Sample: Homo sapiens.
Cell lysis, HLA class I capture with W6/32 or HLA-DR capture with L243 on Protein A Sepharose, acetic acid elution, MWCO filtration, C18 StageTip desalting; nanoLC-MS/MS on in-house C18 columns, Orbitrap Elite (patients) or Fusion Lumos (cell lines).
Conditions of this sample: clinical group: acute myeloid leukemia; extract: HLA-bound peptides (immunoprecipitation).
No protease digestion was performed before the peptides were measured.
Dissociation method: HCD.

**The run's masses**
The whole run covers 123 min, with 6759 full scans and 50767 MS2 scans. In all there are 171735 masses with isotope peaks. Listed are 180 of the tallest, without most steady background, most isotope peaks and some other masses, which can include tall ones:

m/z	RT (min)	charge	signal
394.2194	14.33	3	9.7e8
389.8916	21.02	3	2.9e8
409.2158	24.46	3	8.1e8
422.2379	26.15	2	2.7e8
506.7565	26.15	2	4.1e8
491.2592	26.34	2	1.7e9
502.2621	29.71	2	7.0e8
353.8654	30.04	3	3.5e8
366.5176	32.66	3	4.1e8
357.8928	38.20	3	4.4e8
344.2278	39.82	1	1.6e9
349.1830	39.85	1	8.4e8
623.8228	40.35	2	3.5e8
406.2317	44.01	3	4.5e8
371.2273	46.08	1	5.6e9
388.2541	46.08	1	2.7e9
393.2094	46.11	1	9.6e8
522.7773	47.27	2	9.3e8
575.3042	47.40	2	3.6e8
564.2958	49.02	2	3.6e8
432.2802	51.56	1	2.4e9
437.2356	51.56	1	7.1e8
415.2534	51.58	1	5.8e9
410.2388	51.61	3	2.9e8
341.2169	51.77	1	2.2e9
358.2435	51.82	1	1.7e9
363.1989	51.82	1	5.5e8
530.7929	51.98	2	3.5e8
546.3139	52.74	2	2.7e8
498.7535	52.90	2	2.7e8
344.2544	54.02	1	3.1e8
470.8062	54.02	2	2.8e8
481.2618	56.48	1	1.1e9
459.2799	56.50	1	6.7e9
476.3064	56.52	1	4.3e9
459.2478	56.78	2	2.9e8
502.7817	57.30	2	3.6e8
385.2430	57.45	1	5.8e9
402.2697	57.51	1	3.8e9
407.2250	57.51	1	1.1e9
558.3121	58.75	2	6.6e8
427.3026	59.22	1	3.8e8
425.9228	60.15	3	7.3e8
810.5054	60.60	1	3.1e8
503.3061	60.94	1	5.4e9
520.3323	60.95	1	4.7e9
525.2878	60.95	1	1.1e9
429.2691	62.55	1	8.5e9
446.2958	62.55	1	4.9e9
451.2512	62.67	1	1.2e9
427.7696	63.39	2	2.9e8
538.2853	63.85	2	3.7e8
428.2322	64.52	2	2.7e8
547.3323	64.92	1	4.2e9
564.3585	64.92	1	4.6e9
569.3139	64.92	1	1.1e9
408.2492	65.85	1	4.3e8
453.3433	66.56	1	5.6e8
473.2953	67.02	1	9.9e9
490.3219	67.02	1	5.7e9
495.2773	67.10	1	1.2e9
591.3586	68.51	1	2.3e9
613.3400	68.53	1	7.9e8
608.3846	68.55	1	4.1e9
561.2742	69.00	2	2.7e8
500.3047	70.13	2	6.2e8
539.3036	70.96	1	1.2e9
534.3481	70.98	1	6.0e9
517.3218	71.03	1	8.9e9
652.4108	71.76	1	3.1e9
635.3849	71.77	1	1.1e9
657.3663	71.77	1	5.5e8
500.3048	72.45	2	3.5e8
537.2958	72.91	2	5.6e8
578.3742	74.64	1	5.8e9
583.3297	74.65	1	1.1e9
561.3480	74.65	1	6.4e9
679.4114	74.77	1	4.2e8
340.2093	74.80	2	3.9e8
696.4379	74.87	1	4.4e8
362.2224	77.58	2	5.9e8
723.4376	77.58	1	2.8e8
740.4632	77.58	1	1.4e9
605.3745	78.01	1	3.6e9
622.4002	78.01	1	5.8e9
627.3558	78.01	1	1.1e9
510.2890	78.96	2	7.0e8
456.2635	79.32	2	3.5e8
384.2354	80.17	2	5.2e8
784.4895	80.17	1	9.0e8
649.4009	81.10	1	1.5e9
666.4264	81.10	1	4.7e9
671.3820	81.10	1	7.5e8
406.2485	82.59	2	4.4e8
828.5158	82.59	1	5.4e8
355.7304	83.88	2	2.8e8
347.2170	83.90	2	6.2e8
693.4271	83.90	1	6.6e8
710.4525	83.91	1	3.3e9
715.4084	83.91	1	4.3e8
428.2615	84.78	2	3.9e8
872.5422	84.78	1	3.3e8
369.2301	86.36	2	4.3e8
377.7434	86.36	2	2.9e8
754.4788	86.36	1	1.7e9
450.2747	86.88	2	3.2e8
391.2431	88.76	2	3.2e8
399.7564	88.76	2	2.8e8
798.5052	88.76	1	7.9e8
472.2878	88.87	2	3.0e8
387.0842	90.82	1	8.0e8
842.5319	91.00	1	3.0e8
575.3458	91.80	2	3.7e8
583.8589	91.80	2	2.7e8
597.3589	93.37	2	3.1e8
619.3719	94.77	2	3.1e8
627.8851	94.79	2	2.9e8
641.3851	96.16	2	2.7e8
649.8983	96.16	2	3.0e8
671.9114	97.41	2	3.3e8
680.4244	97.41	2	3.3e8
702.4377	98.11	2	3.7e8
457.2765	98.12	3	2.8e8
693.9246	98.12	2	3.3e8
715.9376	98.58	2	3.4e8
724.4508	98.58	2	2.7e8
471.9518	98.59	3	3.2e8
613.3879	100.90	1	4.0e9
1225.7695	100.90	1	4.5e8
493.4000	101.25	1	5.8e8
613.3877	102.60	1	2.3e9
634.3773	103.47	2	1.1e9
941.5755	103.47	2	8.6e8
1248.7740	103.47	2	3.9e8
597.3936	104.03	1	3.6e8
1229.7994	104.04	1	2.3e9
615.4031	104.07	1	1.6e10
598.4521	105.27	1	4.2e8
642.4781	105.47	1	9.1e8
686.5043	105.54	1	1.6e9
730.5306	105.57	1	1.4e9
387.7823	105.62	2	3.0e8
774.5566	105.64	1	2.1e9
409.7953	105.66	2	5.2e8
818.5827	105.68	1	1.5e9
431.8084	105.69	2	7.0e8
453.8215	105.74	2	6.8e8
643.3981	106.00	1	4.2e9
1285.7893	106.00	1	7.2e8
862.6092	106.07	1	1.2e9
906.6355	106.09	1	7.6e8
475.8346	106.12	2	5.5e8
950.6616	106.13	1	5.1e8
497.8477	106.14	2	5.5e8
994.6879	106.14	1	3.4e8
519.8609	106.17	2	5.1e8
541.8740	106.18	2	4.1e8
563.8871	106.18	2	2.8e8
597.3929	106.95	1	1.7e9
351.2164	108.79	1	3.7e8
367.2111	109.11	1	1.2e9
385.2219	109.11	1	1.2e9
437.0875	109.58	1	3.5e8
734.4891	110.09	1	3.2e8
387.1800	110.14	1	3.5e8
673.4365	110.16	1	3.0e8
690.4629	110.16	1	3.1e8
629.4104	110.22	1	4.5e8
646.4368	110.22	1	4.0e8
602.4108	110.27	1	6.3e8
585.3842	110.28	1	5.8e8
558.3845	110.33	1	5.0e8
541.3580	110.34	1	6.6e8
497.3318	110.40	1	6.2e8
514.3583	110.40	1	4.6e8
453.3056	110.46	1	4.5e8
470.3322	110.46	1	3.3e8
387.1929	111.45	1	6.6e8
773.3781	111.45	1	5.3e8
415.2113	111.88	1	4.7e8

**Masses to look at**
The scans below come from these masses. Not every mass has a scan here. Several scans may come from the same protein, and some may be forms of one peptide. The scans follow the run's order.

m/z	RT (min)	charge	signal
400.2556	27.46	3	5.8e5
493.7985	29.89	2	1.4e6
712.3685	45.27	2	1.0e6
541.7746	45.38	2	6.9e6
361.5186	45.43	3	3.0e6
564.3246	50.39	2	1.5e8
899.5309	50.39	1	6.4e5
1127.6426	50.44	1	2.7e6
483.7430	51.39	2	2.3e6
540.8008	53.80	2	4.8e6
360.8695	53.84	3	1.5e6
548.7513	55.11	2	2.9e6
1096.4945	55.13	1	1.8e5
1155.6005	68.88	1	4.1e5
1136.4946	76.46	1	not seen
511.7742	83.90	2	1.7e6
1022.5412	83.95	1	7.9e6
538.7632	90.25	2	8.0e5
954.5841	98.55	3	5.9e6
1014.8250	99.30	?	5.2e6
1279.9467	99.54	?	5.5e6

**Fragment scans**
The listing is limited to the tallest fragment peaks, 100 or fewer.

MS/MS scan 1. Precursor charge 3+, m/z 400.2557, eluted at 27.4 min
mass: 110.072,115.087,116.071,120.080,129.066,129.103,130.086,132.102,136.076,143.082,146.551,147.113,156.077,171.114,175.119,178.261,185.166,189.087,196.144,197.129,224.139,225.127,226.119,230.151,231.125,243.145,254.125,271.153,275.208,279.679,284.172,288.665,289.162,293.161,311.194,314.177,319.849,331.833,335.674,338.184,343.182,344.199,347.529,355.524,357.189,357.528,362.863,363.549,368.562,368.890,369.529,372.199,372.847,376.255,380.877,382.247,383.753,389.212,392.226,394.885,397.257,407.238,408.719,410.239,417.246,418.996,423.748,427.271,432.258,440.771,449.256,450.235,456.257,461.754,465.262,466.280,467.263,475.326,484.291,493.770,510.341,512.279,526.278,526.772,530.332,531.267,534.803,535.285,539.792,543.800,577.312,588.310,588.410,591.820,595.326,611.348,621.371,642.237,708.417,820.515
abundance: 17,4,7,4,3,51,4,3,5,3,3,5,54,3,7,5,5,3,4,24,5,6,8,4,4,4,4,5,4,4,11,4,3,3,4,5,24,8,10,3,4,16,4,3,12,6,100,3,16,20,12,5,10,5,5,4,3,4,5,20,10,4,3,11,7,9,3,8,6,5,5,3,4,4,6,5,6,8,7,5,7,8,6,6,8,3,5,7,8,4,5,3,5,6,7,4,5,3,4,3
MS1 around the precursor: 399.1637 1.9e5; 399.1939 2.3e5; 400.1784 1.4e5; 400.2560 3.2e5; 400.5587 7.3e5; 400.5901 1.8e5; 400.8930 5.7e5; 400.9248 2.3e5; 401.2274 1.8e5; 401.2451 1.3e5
Peak assignments: [(147.11, "y1 +K"), (275.21, "y2 +K"), (376.26, "y3 +T"), (475.33, "y4 +V"), (588.41, "y5 +I"), (427.27, "b4"), (611.35, "b6 +PS"), (129.10, "y1-H2O"), (130.09, "y1-NH3"), (410.24, "b4-NH3")]
Top hit: KLANPSIVTKK, fairly confident, 90%

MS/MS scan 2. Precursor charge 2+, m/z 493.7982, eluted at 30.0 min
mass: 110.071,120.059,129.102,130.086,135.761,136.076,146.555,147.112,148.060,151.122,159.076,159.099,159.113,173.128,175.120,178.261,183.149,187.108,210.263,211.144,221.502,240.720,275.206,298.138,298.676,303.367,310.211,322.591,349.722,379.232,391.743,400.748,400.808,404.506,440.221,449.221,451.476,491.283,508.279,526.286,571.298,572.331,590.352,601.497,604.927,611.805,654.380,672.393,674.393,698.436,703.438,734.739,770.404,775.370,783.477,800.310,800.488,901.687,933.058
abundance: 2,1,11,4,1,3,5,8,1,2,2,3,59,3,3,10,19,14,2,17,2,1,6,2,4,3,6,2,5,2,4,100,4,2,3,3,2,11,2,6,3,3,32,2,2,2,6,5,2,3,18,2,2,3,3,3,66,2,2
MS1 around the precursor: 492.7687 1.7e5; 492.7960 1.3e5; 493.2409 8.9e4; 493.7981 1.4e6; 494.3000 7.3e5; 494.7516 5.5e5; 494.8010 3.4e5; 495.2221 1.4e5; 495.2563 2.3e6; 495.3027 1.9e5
Peak assignments: [(147.11, "y1 +K"), (275.21, "y2 +K"), (491.28, "y4 +SE"), (590.35, "y5 +V"), (703.44, "y6 +L"), (800.49, "y7 +P"), (400.75, "y7(2+)"), (187.11, "b2 +SV"), (129.10, "y1-H2O"), (130.09, "y1-NH3"), (391.74, "y7-H2O(2+)"), (379.23, "b4-H2O"), (159.11, "a2"), (183.15, "int. PL-CO"), (211.14, "int. PL"), (310.21, "int. VPL"), (526.29, "int. PLVSE"), (654.38, "int. PLVSEK")]
Top hit: SVPLVSEKK, confident, 99%

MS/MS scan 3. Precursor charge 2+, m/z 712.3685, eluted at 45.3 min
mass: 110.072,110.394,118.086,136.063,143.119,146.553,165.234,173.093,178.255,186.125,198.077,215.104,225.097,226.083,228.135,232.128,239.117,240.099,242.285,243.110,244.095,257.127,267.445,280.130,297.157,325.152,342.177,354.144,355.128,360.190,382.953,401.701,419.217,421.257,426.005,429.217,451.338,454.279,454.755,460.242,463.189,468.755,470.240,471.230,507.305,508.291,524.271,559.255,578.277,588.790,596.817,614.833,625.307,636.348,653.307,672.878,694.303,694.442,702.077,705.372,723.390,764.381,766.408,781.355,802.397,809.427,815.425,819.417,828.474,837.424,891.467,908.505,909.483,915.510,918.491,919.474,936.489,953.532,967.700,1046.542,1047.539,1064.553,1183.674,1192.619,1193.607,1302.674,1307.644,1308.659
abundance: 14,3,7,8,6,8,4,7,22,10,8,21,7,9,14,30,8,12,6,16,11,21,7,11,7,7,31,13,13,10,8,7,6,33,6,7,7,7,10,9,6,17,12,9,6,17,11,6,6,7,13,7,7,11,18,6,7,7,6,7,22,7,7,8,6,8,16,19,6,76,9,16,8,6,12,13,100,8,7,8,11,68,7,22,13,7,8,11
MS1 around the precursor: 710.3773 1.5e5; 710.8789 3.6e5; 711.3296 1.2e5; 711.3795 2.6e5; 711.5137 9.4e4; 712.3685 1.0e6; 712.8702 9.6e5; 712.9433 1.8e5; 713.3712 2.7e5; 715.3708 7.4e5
Peak assignments: [(118.09, "y1 +V"), (232.13, "y2 +N"), (360.19, "y3 +Q"), (421.26, "b4"), (508.29, "b5 +S"), (636.35, "b6 +Q"), (723.39, "b7 +S"), (837.42, "b8 +N"), (419.22, "b8(2+)"), (936.49, "b9 +V"), (468.76, "b9(2+)"), (1064.55, "b10 +Q"), (1192.62, "b11 +Q"), (596.82, "b11(2+)"), (215.10, "y2-NH3"), (342.18, "y3-H2O"), (470.24, "y4-H2O"), (471.23, "y4-NH3"), (705.37, "b7-H2O"), (819.42, "b8-H2O"), (918.49, "b9-H2O"), (919.47, "b9-NH3"), (460.24, "b9-NH3(2+)"), (1046.54, "b10-H2O"), (1047.54, "b10-NH3"), (524.27, "b10-NH3(2+)"), (143.12, "a2"), (809.43, "a8"), (908.51, "a9"), (225.10, "int. HS"), (228.14, "int. VQ"), (243.11, "int. QN"), (257.13, "int. QQ"), (110.07, "Imm-H")]
Top hit: GLIHSQSNVQQNV, confident, 99%

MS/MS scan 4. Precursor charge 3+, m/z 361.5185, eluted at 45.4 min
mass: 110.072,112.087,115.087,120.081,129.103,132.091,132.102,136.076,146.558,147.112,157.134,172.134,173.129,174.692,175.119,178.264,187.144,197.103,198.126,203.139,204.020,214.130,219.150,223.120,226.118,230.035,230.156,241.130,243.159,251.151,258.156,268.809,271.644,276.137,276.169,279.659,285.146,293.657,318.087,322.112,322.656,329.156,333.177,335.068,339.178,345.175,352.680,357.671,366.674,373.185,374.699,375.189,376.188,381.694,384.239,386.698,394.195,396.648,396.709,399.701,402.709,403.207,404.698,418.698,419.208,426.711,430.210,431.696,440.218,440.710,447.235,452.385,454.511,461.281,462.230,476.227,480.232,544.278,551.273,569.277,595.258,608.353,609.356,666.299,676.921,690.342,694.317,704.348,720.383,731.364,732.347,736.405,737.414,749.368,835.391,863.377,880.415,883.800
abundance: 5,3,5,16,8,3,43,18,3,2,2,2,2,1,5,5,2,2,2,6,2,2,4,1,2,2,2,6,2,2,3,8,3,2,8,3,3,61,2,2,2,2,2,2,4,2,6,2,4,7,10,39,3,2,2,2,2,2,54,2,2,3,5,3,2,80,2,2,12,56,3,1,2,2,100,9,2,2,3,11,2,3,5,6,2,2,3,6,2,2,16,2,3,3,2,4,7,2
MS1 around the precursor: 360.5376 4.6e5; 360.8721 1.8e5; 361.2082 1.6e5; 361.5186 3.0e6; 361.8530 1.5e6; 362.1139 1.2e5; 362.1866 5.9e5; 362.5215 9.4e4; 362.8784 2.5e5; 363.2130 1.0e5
Peak assignments: [(132.10, "y1 +L"), (203.14, "y2 +A"), (258.16, "b2 +TR"), (373.19, "b3 +D"), (430.21, "b4 +G"), (293.66, "b5(2+) +R"), (749.37, "b6 +Y"), (375.19, "b6(2+)"), (880.42, "b7 +M"), (440.71, "b7(2+)"), (476.23, "b8(2+) +A"), (241.13, "b2-NH3"), (569.28, "b5-NH3"), (285.15, "b5-NH3(2+)"), (731.36, "b6-H2O"), (732.35, "b6-NH3"), (366.67, "b6-NH3(2+)"), (863.38, "b7-NH3"), (329.16, "int. RDG"), (112.09, "Imm-R-NH3"), (136.08, "Imm-Y")]
Top hit: TRDGRYMAL, confident, 99%

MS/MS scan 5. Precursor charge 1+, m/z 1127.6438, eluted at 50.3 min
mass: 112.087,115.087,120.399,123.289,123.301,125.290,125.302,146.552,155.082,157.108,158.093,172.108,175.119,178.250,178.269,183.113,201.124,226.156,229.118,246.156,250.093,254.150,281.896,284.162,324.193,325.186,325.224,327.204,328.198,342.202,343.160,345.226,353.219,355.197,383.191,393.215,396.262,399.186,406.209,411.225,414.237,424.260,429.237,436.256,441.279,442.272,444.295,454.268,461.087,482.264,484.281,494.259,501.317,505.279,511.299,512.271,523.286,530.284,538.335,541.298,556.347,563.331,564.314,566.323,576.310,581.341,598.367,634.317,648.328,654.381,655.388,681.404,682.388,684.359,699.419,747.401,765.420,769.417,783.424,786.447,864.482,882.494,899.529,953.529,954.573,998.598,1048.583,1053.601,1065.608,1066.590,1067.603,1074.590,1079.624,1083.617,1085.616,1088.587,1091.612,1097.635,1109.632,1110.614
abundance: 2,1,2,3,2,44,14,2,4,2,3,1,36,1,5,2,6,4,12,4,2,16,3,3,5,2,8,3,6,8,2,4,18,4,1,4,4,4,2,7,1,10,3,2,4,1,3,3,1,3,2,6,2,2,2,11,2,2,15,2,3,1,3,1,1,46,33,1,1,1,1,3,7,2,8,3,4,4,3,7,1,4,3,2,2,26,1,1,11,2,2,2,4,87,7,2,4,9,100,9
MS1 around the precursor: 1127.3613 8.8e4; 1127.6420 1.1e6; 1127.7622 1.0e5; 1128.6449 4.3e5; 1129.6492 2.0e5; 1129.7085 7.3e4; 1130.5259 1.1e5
Peak assignments: [(175.12, "y1 +R"), (246.16, "y2 +A"), (345.23, "y3 +V"), (444.30, "y4 +V"), (501.32, "y5 +G"), (598.37, "y6 +P"), (699.42, "y7 +T"), (786.45, "y8 +S"), (899.53, "y9 +I"), (998.60, "y10 +V"), (229.12, "b2 +EV"), (342.20, "b3 +I"), (429.24, "b4 +S"), (530.28, "b5 +T"), (684.36, "b7 +PG"), (783.42, "b8 +V"), (882.49, "b9 +V"), (953.53, "b10 +A"), (157.11, "y1-H2O"), (484.28, "y5-NH3"), (581.34, "y6-NH3"), (681.40, "y7-H2O"), (682.39, "y7-NH3"), (769.42, "y8-NH3"), (512.27, "b5-H2O"), (765.42, "b8-H2O"), (864.48, "b9-H2O"), (201.12, "a2"), (1109.63, "precursor-H2O"), (1110.61, "precursor-NH3"), (155.08, "int. PG"), (254.15, "int. PGV"), (327.20, "int. GVVA"), (343.16, "int. STPG"), (353.22, "int. PGVV"), (355.20, "int. TPGV"), (112.09, "Imm-R-NH3")]
Top hit: EVISTPGVVAR, confident, 99%

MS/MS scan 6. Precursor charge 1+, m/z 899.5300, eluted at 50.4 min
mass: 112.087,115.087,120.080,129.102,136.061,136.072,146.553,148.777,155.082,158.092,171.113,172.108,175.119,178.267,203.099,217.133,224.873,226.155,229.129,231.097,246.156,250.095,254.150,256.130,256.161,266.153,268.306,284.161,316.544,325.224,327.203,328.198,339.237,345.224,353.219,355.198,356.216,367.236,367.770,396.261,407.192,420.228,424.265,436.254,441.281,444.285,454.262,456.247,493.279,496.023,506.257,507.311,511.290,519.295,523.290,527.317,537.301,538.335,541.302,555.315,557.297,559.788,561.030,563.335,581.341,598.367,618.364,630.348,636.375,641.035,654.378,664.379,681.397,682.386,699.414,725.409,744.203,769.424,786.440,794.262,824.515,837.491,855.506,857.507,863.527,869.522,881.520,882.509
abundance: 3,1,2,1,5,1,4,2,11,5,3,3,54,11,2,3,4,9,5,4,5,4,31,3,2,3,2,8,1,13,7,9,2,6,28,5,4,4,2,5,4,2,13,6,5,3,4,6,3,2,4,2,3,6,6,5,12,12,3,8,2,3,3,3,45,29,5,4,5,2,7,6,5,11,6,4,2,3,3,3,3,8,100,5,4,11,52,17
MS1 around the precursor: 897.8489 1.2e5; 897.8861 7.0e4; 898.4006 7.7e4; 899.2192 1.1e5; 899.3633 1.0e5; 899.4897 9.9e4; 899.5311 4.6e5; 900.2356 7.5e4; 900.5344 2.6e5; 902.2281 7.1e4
Compared with scan 5, this peptide measures about 228.11 Da lighter. Recurring here: that scan's y1, y2, y3, y6, y7 and y8. Moved by the same mass: scan 5's b7 to 456.25 (b5 here), b8 to 555.32 (b6 here), b9 to 654.38 (b7 here), b10 to 725.41 (b8 here).
Peak assignments: [(175.12, "y1 +R"), (246.16, "y2 +A"), (345.22, "y3 +V"), (598.37, "y6 +PGV"), (699.41, "y7 +T"), (786.44, "y8 +S"), (456.25, "b5"), (555.32, "b6 +V"), (654.38, "b7 +V"), (725.41, "b8 +A"), (581.34, "y6-NH3"), (681.40, "y7-H2O"), (682.39, "y7-NH3"), (769.42, "y8-NH3"), (537.30, "b6-H2O"), (636.38, "b7-H2O"), (527.32, "a6"), (881.52, "precursor-H2O"), (882.51, "precursor-NH3"), (254.15, "int. PGV"), (256.13, "int. TPG"), (327.20, "int. GVVA"), (353.22, "int. PGVV"), (355.20, "int. TPGV"), (112.09, "Imm-R-NH3")]
Top hit: ISTPGVVAR, confident, 99%

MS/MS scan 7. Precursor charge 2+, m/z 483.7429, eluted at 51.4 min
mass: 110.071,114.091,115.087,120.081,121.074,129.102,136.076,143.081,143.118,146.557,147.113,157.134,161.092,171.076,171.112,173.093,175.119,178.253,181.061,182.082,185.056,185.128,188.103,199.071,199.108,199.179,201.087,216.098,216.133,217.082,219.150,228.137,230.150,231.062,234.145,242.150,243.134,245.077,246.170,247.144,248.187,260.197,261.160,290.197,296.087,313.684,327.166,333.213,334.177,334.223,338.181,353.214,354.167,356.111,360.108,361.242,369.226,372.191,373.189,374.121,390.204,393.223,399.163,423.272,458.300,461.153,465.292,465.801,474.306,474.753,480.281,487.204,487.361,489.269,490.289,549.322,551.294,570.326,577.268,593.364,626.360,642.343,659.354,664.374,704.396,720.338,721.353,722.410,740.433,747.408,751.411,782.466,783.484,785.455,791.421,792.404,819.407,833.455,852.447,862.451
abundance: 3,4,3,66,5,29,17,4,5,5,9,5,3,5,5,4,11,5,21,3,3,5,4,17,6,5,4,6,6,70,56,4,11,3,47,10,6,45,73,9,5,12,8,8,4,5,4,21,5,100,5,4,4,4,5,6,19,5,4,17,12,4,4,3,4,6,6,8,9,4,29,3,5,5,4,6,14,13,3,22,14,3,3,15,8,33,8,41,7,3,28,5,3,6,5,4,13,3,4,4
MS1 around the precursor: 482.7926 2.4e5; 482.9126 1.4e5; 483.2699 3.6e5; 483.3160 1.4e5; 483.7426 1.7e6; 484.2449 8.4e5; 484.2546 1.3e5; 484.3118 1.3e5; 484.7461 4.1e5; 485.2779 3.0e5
Peak assignments: [(147.11, "y1 +K"), (234.15, "y2 +S"), (333.21, "y3 +V"), (480.28, "y4 +F"), (593.36, "y5 +I"), (722.41, "y6 +E"), (245.08, "b2 +DE"), (374.12, "b3 +E"), (487.20, "b4 +I"), (129.10, "y1-H2O"), (216.13, "y2-H2O"), (704.40, "y6-H2O"), (356.11, "b3-H2O"), (217.08, "a2"), (334.18, "int. FVS"), (372.19, "int. EIF-H2O"), (390.20, "int. EIF"), (489.27, "int. EIFV"), (120.08, "Imm-F")]
Top hit: DEEIFVSK, confident, 99%

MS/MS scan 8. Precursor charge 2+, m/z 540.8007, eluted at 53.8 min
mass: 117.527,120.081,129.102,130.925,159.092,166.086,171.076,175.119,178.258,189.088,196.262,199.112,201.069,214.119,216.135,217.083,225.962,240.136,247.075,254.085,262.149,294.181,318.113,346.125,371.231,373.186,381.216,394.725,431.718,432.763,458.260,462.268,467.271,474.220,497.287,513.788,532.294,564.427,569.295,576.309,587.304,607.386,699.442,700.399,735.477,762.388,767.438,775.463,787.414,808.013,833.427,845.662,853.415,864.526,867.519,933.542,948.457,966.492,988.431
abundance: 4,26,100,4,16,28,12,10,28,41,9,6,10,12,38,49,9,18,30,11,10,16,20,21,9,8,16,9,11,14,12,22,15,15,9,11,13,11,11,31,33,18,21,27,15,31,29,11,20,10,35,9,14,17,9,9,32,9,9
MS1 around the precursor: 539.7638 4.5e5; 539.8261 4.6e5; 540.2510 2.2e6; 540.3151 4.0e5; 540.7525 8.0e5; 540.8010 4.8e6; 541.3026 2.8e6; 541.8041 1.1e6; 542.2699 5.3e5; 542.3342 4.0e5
Peak assignments: [(166.09, "y1 +F"), (294.18, "y2 +K"), (381.22, "y3 +S"), (607.39, "y5 +LI"), (735.48, "y6 +K"), (864.53, "y7 +E"), (432.76, "y7(2+)"), (497.29, "y8(2+) +E"), (217.08, "b2 +SE"), (346.13, "b3 +E"), (474.22, "b4 +K"), (587.30, "b5 +L"), (700.40, "b6 +I"), (787.41, "b7 +S"), (458.26, "b8(2+) +K"), (569.30, "b5-H2O"), (189.09, "a2"), (532.29, "precursor-NH3(2+)"), (371.23, "int. EKL"), (120.08, "Imm-F")]
Top hit: SEEKLISKF, confident, 99%
Likely also present: MDAWNTVSR (2+, m/z 540.25): y1 175.12, b2 247.08, y2 262.15, b3 318.11, y4 462.27, y5 576.31, y6 762.39, y7 833.43, y8 948.46

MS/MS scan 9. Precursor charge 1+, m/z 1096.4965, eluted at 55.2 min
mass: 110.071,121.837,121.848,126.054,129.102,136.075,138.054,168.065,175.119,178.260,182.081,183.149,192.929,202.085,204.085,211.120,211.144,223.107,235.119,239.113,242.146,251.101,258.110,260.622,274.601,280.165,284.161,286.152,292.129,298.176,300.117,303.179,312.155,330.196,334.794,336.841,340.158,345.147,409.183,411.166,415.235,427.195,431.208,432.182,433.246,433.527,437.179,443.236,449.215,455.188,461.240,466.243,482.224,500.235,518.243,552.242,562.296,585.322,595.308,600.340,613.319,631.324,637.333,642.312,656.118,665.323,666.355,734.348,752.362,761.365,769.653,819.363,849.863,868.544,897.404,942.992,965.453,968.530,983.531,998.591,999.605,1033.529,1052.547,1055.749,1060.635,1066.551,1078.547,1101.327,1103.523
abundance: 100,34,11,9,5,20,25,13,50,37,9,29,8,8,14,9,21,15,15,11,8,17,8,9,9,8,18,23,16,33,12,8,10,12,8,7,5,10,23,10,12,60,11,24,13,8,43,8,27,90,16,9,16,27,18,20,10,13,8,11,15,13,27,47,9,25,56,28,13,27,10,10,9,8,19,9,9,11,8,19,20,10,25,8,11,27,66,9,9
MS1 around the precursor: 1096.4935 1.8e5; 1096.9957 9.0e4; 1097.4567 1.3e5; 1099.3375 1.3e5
Peak assignments: [(182.08, "y1 +Y"), (345.15, "y2 +Y"), (432.18, "y3 +S"), (642.31, "y5 +PI"), (455.19, "b4"), (552.24, "b5 +P"), (665.32, "b6 +I"), (752.36, "b7 +S"), (761.37, "y6-H2O"), (437.18, "b4-H2O"), (734.35, "b7-H2O"), (897.40, "b8-H2O"), (427.20, "a4"), (637.33, "a6"), (280.17, "int. PIS-H2O"), (298.18, "int. PIS"), (461.24, "int. PISY"), (110.07, "Imm-H"), (136.08, "Imm-Y")]
Top hit: DTTHPISYY, confident, 99%

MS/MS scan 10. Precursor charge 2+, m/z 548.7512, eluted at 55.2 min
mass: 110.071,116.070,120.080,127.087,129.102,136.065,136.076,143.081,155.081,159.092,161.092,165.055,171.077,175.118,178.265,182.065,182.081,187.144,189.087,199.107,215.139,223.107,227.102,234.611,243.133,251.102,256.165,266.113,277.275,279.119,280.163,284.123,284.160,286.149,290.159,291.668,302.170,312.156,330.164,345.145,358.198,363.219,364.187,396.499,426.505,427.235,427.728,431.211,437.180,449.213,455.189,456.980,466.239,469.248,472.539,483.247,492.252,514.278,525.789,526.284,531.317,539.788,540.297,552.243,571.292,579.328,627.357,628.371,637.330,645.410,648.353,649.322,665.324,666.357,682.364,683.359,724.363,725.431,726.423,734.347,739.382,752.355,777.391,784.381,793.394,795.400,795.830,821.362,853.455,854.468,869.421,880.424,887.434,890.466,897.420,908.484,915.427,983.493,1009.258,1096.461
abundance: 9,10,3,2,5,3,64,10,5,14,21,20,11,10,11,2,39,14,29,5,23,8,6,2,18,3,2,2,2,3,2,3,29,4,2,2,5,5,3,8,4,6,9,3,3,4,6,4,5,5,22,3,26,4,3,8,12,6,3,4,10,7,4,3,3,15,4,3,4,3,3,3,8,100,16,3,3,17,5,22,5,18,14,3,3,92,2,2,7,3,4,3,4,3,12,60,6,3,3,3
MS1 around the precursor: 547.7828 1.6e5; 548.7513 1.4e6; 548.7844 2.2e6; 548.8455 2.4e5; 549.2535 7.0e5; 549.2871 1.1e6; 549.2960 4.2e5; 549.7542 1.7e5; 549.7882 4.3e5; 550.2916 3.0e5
The same neutral mass as scan 9, in a different charge state and at about the same time. Recurring here: that scan's b4, b5, b6, b7, y1 and y2.
Peak assignments: [(182.08, "y1 +Y"), (345.15, "y2 +Y"), (880.42, "y7"), (455.19, "b4"), (552.24, "b5 +P"), (665.32, "b6 +I"), (752.36, "b7 +S"), (915.43, "b8 +Y"), (437.18, "b4-H2O"), (734.35, "b7-H2O"), (897.42, "b8-H2O"), (449.21, "b8-H2O(2+)"), (189.09, "a2"), (637.33, "a6"), (724.36, "a7"), (364.19, "int. ISY"), (110.07, "Imm-H"), (136.08, "Imm-Y")]
Top hit: DTTHPISYY, confident, 99%

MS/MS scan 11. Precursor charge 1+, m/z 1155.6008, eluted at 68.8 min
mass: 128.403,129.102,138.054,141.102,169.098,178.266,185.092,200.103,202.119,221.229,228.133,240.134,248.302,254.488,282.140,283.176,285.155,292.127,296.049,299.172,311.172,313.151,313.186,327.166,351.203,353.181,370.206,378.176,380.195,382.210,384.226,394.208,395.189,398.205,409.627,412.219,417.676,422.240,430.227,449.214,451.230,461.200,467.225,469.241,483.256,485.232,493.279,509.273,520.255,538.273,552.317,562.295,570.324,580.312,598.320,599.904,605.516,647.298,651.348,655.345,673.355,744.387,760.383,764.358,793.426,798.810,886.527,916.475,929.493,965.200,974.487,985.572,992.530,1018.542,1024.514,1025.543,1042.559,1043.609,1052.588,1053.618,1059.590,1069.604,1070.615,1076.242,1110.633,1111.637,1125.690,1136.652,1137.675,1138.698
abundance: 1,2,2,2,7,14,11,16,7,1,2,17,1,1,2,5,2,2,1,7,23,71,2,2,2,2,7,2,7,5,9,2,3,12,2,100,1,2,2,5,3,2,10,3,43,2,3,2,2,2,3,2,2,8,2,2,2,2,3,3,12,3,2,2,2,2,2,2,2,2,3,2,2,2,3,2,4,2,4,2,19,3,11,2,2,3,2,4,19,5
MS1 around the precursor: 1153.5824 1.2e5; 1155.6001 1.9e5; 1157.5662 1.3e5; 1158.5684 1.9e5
Peak assignments: [(673.36, "y8"), (744.39, "y9 +A"), (1042.56, "y12 +AQV"), (185.09, "b2 +[Acetyl]-AA"), (313.15, "b3 +Q"), (412.22, "b4 +V"), (483.26, "b5 +A"), (580.31, "b6 +P"), (651.35, "b7 +A"), (793.43, "b9 +AA"), (655.35, "y8-H2O"), (1025.54, "y12-NH3"), (562.30, "b6-H2O"), (285.16, "a3"), (384.23, "a4"), (552.32, "a6"), (141.10, "int. AP-CO"), (169.10, "int. AP"), (200.10, "int. AQ"), (228.13, "int. QV"), (240.13, "int. APA"), (299.17, "int. AQV"), (311.17, "int. APAA"), (370.21, "int. AQVA"), (398.21, "int. PAAAS")]
Top hit: [Acetyl]-AAQVAPAAASSLG, confident, 99%

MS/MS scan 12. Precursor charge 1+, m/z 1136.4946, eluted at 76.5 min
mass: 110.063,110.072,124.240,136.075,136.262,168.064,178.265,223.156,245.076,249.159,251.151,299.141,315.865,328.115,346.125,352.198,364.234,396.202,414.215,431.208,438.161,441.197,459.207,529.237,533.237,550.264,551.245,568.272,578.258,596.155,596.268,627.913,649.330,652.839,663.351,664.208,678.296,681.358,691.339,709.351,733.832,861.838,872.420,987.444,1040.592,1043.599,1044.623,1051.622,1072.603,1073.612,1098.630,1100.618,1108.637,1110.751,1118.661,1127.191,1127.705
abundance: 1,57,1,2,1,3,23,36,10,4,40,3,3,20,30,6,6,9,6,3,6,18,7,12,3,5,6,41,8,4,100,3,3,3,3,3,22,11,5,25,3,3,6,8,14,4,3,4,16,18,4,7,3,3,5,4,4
Peak assignments: [(678.30, "y5"), (245.08, "b2 +DE"), (346.13, "b3 +T"), (459.21, "b4 +I"), (596.27, "b5 +H"), (709.35, "b6 +I"), (872.42, "b7 +Y"), (987.44, "b8 +D"), (441.20, "b4-H2O"), (578.26, "b5-H2O"), (691.34, "b6-H2O"), (568.27, "a5"), (681.36, "a6"), (223.16, "int. IH-CO"), (251.15, "int. IH"), (352.20, "int. TIH"), (364.23, "int. IHI"), (414.22, "int. HIY"), (529.24, "int. HIYD"), (110.07, "Imm-H"), (136.08, "Imm-Y")]
Top hit: DETIHIYDM, confident, 99%

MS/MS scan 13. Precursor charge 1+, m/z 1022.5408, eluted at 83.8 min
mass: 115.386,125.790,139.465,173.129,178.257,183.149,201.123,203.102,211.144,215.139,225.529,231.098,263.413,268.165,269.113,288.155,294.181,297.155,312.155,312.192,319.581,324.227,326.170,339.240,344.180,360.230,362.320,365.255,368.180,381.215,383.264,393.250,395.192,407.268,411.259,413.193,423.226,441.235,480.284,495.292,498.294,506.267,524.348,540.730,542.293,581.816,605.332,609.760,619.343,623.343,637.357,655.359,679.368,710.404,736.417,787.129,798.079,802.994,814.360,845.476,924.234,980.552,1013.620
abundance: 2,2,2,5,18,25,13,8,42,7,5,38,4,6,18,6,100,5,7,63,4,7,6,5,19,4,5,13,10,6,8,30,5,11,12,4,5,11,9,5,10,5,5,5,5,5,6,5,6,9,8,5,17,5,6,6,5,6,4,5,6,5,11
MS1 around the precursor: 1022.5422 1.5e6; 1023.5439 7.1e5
Peak assignments: [(269.11, "y2 +SY"), (368.18, "y3 +V"), (679.37, "y6 +PLT"), (231.10, "b2 +TE"), (344.18, "b3 +L"), (441.24, "b4 +P"), (655.36, "b6 +LT"), (423.23, "b4-H2O"), (637.36, "b6-H2O"), (736.42, "b7-H2O"), (203.10, "a2"), (288.16, "int. TVS"), (294.18, "int. PLT-H2O"), (312.19, "int. PLT"), (324.23, "int. LPL"), (411.26, "int. PLTV"), (498.29, "int. PLTVS")]
Top hit: TELPLTVSY, confident, 99%

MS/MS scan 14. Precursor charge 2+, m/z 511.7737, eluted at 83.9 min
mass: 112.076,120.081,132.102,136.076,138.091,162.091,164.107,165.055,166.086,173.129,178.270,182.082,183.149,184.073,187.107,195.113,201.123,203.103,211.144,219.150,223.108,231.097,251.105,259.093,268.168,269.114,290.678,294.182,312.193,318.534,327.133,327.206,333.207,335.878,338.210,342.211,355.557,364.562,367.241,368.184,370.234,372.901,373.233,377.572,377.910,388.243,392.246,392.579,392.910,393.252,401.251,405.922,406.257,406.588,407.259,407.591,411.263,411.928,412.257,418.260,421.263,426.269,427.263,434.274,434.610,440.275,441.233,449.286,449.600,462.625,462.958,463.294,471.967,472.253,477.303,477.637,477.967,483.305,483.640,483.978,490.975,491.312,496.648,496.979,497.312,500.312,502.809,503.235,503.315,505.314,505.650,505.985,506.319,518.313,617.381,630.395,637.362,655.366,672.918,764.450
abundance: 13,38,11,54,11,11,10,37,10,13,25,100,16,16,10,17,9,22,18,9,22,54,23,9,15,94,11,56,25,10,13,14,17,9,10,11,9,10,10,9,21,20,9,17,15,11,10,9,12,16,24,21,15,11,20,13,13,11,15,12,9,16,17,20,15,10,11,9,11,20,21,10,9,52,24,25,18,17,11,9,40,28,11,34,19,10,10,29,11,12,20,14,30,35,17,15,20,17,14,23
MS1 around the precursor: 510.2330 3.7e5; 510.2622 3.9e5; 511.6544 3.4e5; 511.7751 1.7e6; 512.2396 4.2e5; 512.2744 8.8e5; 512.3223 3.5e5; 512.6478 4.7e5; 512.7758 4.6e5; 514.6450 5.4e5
The same neutral mass as scan 13, in a different charge state and at about the same time. The peaks in common include scan 13's b2, b4, b6, y2 and y3.
Peak assignments: [(182.08, "y1 +Y"), (269.11, "y2 +S"), (368.18, "y3 +V"), (231.10, "b2 +TE"), (441.23, "b4 +LP"), (655.37, "b6 +LT"), (251.11, "y2-H2O"), (637.36, "b6-H2O"), (203.10, "a2"), (294.18, "int. PLT-H2O"), (312.19, "int. PLT"), (411.26, "int. PLTV"), (136.08, "Imm-Y")]
Top hit: TELPLTVSY, confident, 99%

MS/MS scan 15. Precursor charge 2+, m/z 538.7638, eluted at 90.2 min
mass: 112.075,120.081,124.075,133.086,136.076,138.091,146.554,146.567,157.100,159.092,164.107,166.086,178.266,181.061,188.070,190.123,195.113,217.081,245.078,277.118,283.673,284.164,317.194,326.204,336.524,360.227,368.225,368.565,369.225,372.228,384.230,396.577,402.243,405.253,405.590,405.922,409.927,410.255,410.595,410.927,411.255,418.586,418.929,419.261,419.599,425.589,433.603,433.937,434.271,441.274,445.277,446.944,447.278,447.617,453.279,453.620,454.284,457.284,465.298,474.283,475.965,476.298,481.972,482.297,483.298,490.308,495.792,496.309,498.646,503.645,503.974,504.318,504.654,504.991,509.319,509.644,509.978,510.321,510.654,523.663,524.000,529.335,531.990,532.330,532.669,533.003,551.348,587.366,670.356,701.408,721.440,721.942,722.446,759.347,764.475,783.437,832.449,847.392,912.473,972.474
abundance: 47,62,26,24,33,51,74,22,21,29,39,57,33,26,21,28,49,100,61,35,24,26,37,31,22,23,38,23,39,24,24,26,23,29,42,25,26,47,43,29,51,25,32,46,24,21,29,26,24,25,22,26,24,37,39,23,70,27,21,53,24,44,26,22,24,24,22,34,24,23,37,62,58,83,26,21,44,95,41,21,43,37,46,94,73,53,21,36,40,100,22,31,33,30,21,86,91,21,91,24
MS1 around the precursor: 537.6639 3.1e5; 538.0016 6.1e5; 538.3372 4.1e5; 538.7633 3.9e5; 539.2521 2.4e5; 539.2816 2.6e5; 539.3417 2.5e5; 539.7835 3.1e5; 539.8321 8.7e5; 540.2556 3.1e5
Peak assignments: [(474.28, "y3 +RLW"), (587.37, "y4 +I"), (701.41, "y5 +N"), (832.45, "y6 +M"), (245.08, "b2 +DE"), (759.35, "b6"), (217.08, "a2"), (159.09, "Imm-W")]
Top hit: DEMNIRLW, fairly confident, 90%

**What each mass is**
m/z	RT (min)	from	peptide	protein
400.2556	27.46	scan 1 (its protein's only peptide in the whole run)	KLANPSIVTKK	REV3L (rests on one peptide)
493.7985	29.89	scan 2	SVPLVSEKK	DCAF13
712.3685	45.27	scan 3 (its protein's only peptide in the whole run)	GLIHSQSNVQQNV	FOXJ3 (rests on one peptide)
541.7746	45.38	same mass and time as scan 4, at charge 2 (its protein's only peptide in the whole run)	TRDGRYMAL	WRAP73 (rests on one peptide)
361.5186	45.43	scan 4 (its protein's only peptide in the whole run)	TRDGRYMAL	WRAP73 (rests on one peptide)
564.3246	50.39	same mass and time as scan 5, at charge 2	EVISTPGVVAR	KPNA1
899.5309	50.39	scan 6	ISTPGVVAR	KPNA1
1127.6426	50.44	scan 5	EVISTPGVVAR	KPNA1
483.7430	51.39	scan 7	DEEIFVSK	CLSPN
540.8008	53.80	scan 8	SEEKLISKF	ARID1A
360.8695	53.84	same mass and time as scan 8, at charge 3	SEEKLISKF	ARID1A
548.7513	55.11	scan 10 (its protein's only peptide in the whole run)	DTTHPISYY	GGT1 (or a close relative) (rests on one peptide)
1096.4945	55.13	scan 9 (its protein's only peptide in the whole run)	DTTHPISYY	GGT1 (or a close relative) (rests on one peptide)
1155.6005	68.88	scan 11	[Acetyl]-AAQVAPAAASSLG	ARID1A
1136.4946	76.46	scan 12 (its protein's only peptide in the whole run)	DETIHIYDM	PAK1IP1 (rests on one peptide)
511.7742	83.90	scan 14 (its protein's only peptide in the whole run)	TELPLTVSY	CLPTM1L (rests on one peptide)
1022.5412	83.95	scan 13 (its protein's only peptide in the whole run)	TELPLTVSY	CLPTM1L (rests on one peptide)
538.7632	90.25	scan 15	DEMNIRLW	DCAF13
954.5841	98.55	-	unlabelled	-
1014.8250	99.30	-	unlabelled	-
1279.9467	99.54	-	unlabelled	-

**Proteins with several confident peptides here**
- Scans 2 and 15: 2 peptides of DDB1- and CUL4-associated factor 13 (DCAF13, Q9NV06). These scans cover residues 345-352 and 429-437 of its 445 residues.
- Scans 5 and 6: 2 peptides of Importin subunit alpha-5 (KPNA1, P52294). These scans cover residues 120-130 of its 538 residues.
- Scans 8 and 11: 2 peptides of AT-rich interactive domain-containing protein 1A (ARID1A, O14497). These scans cover residues 2-14 and 1801-1809 of its 2285 residues.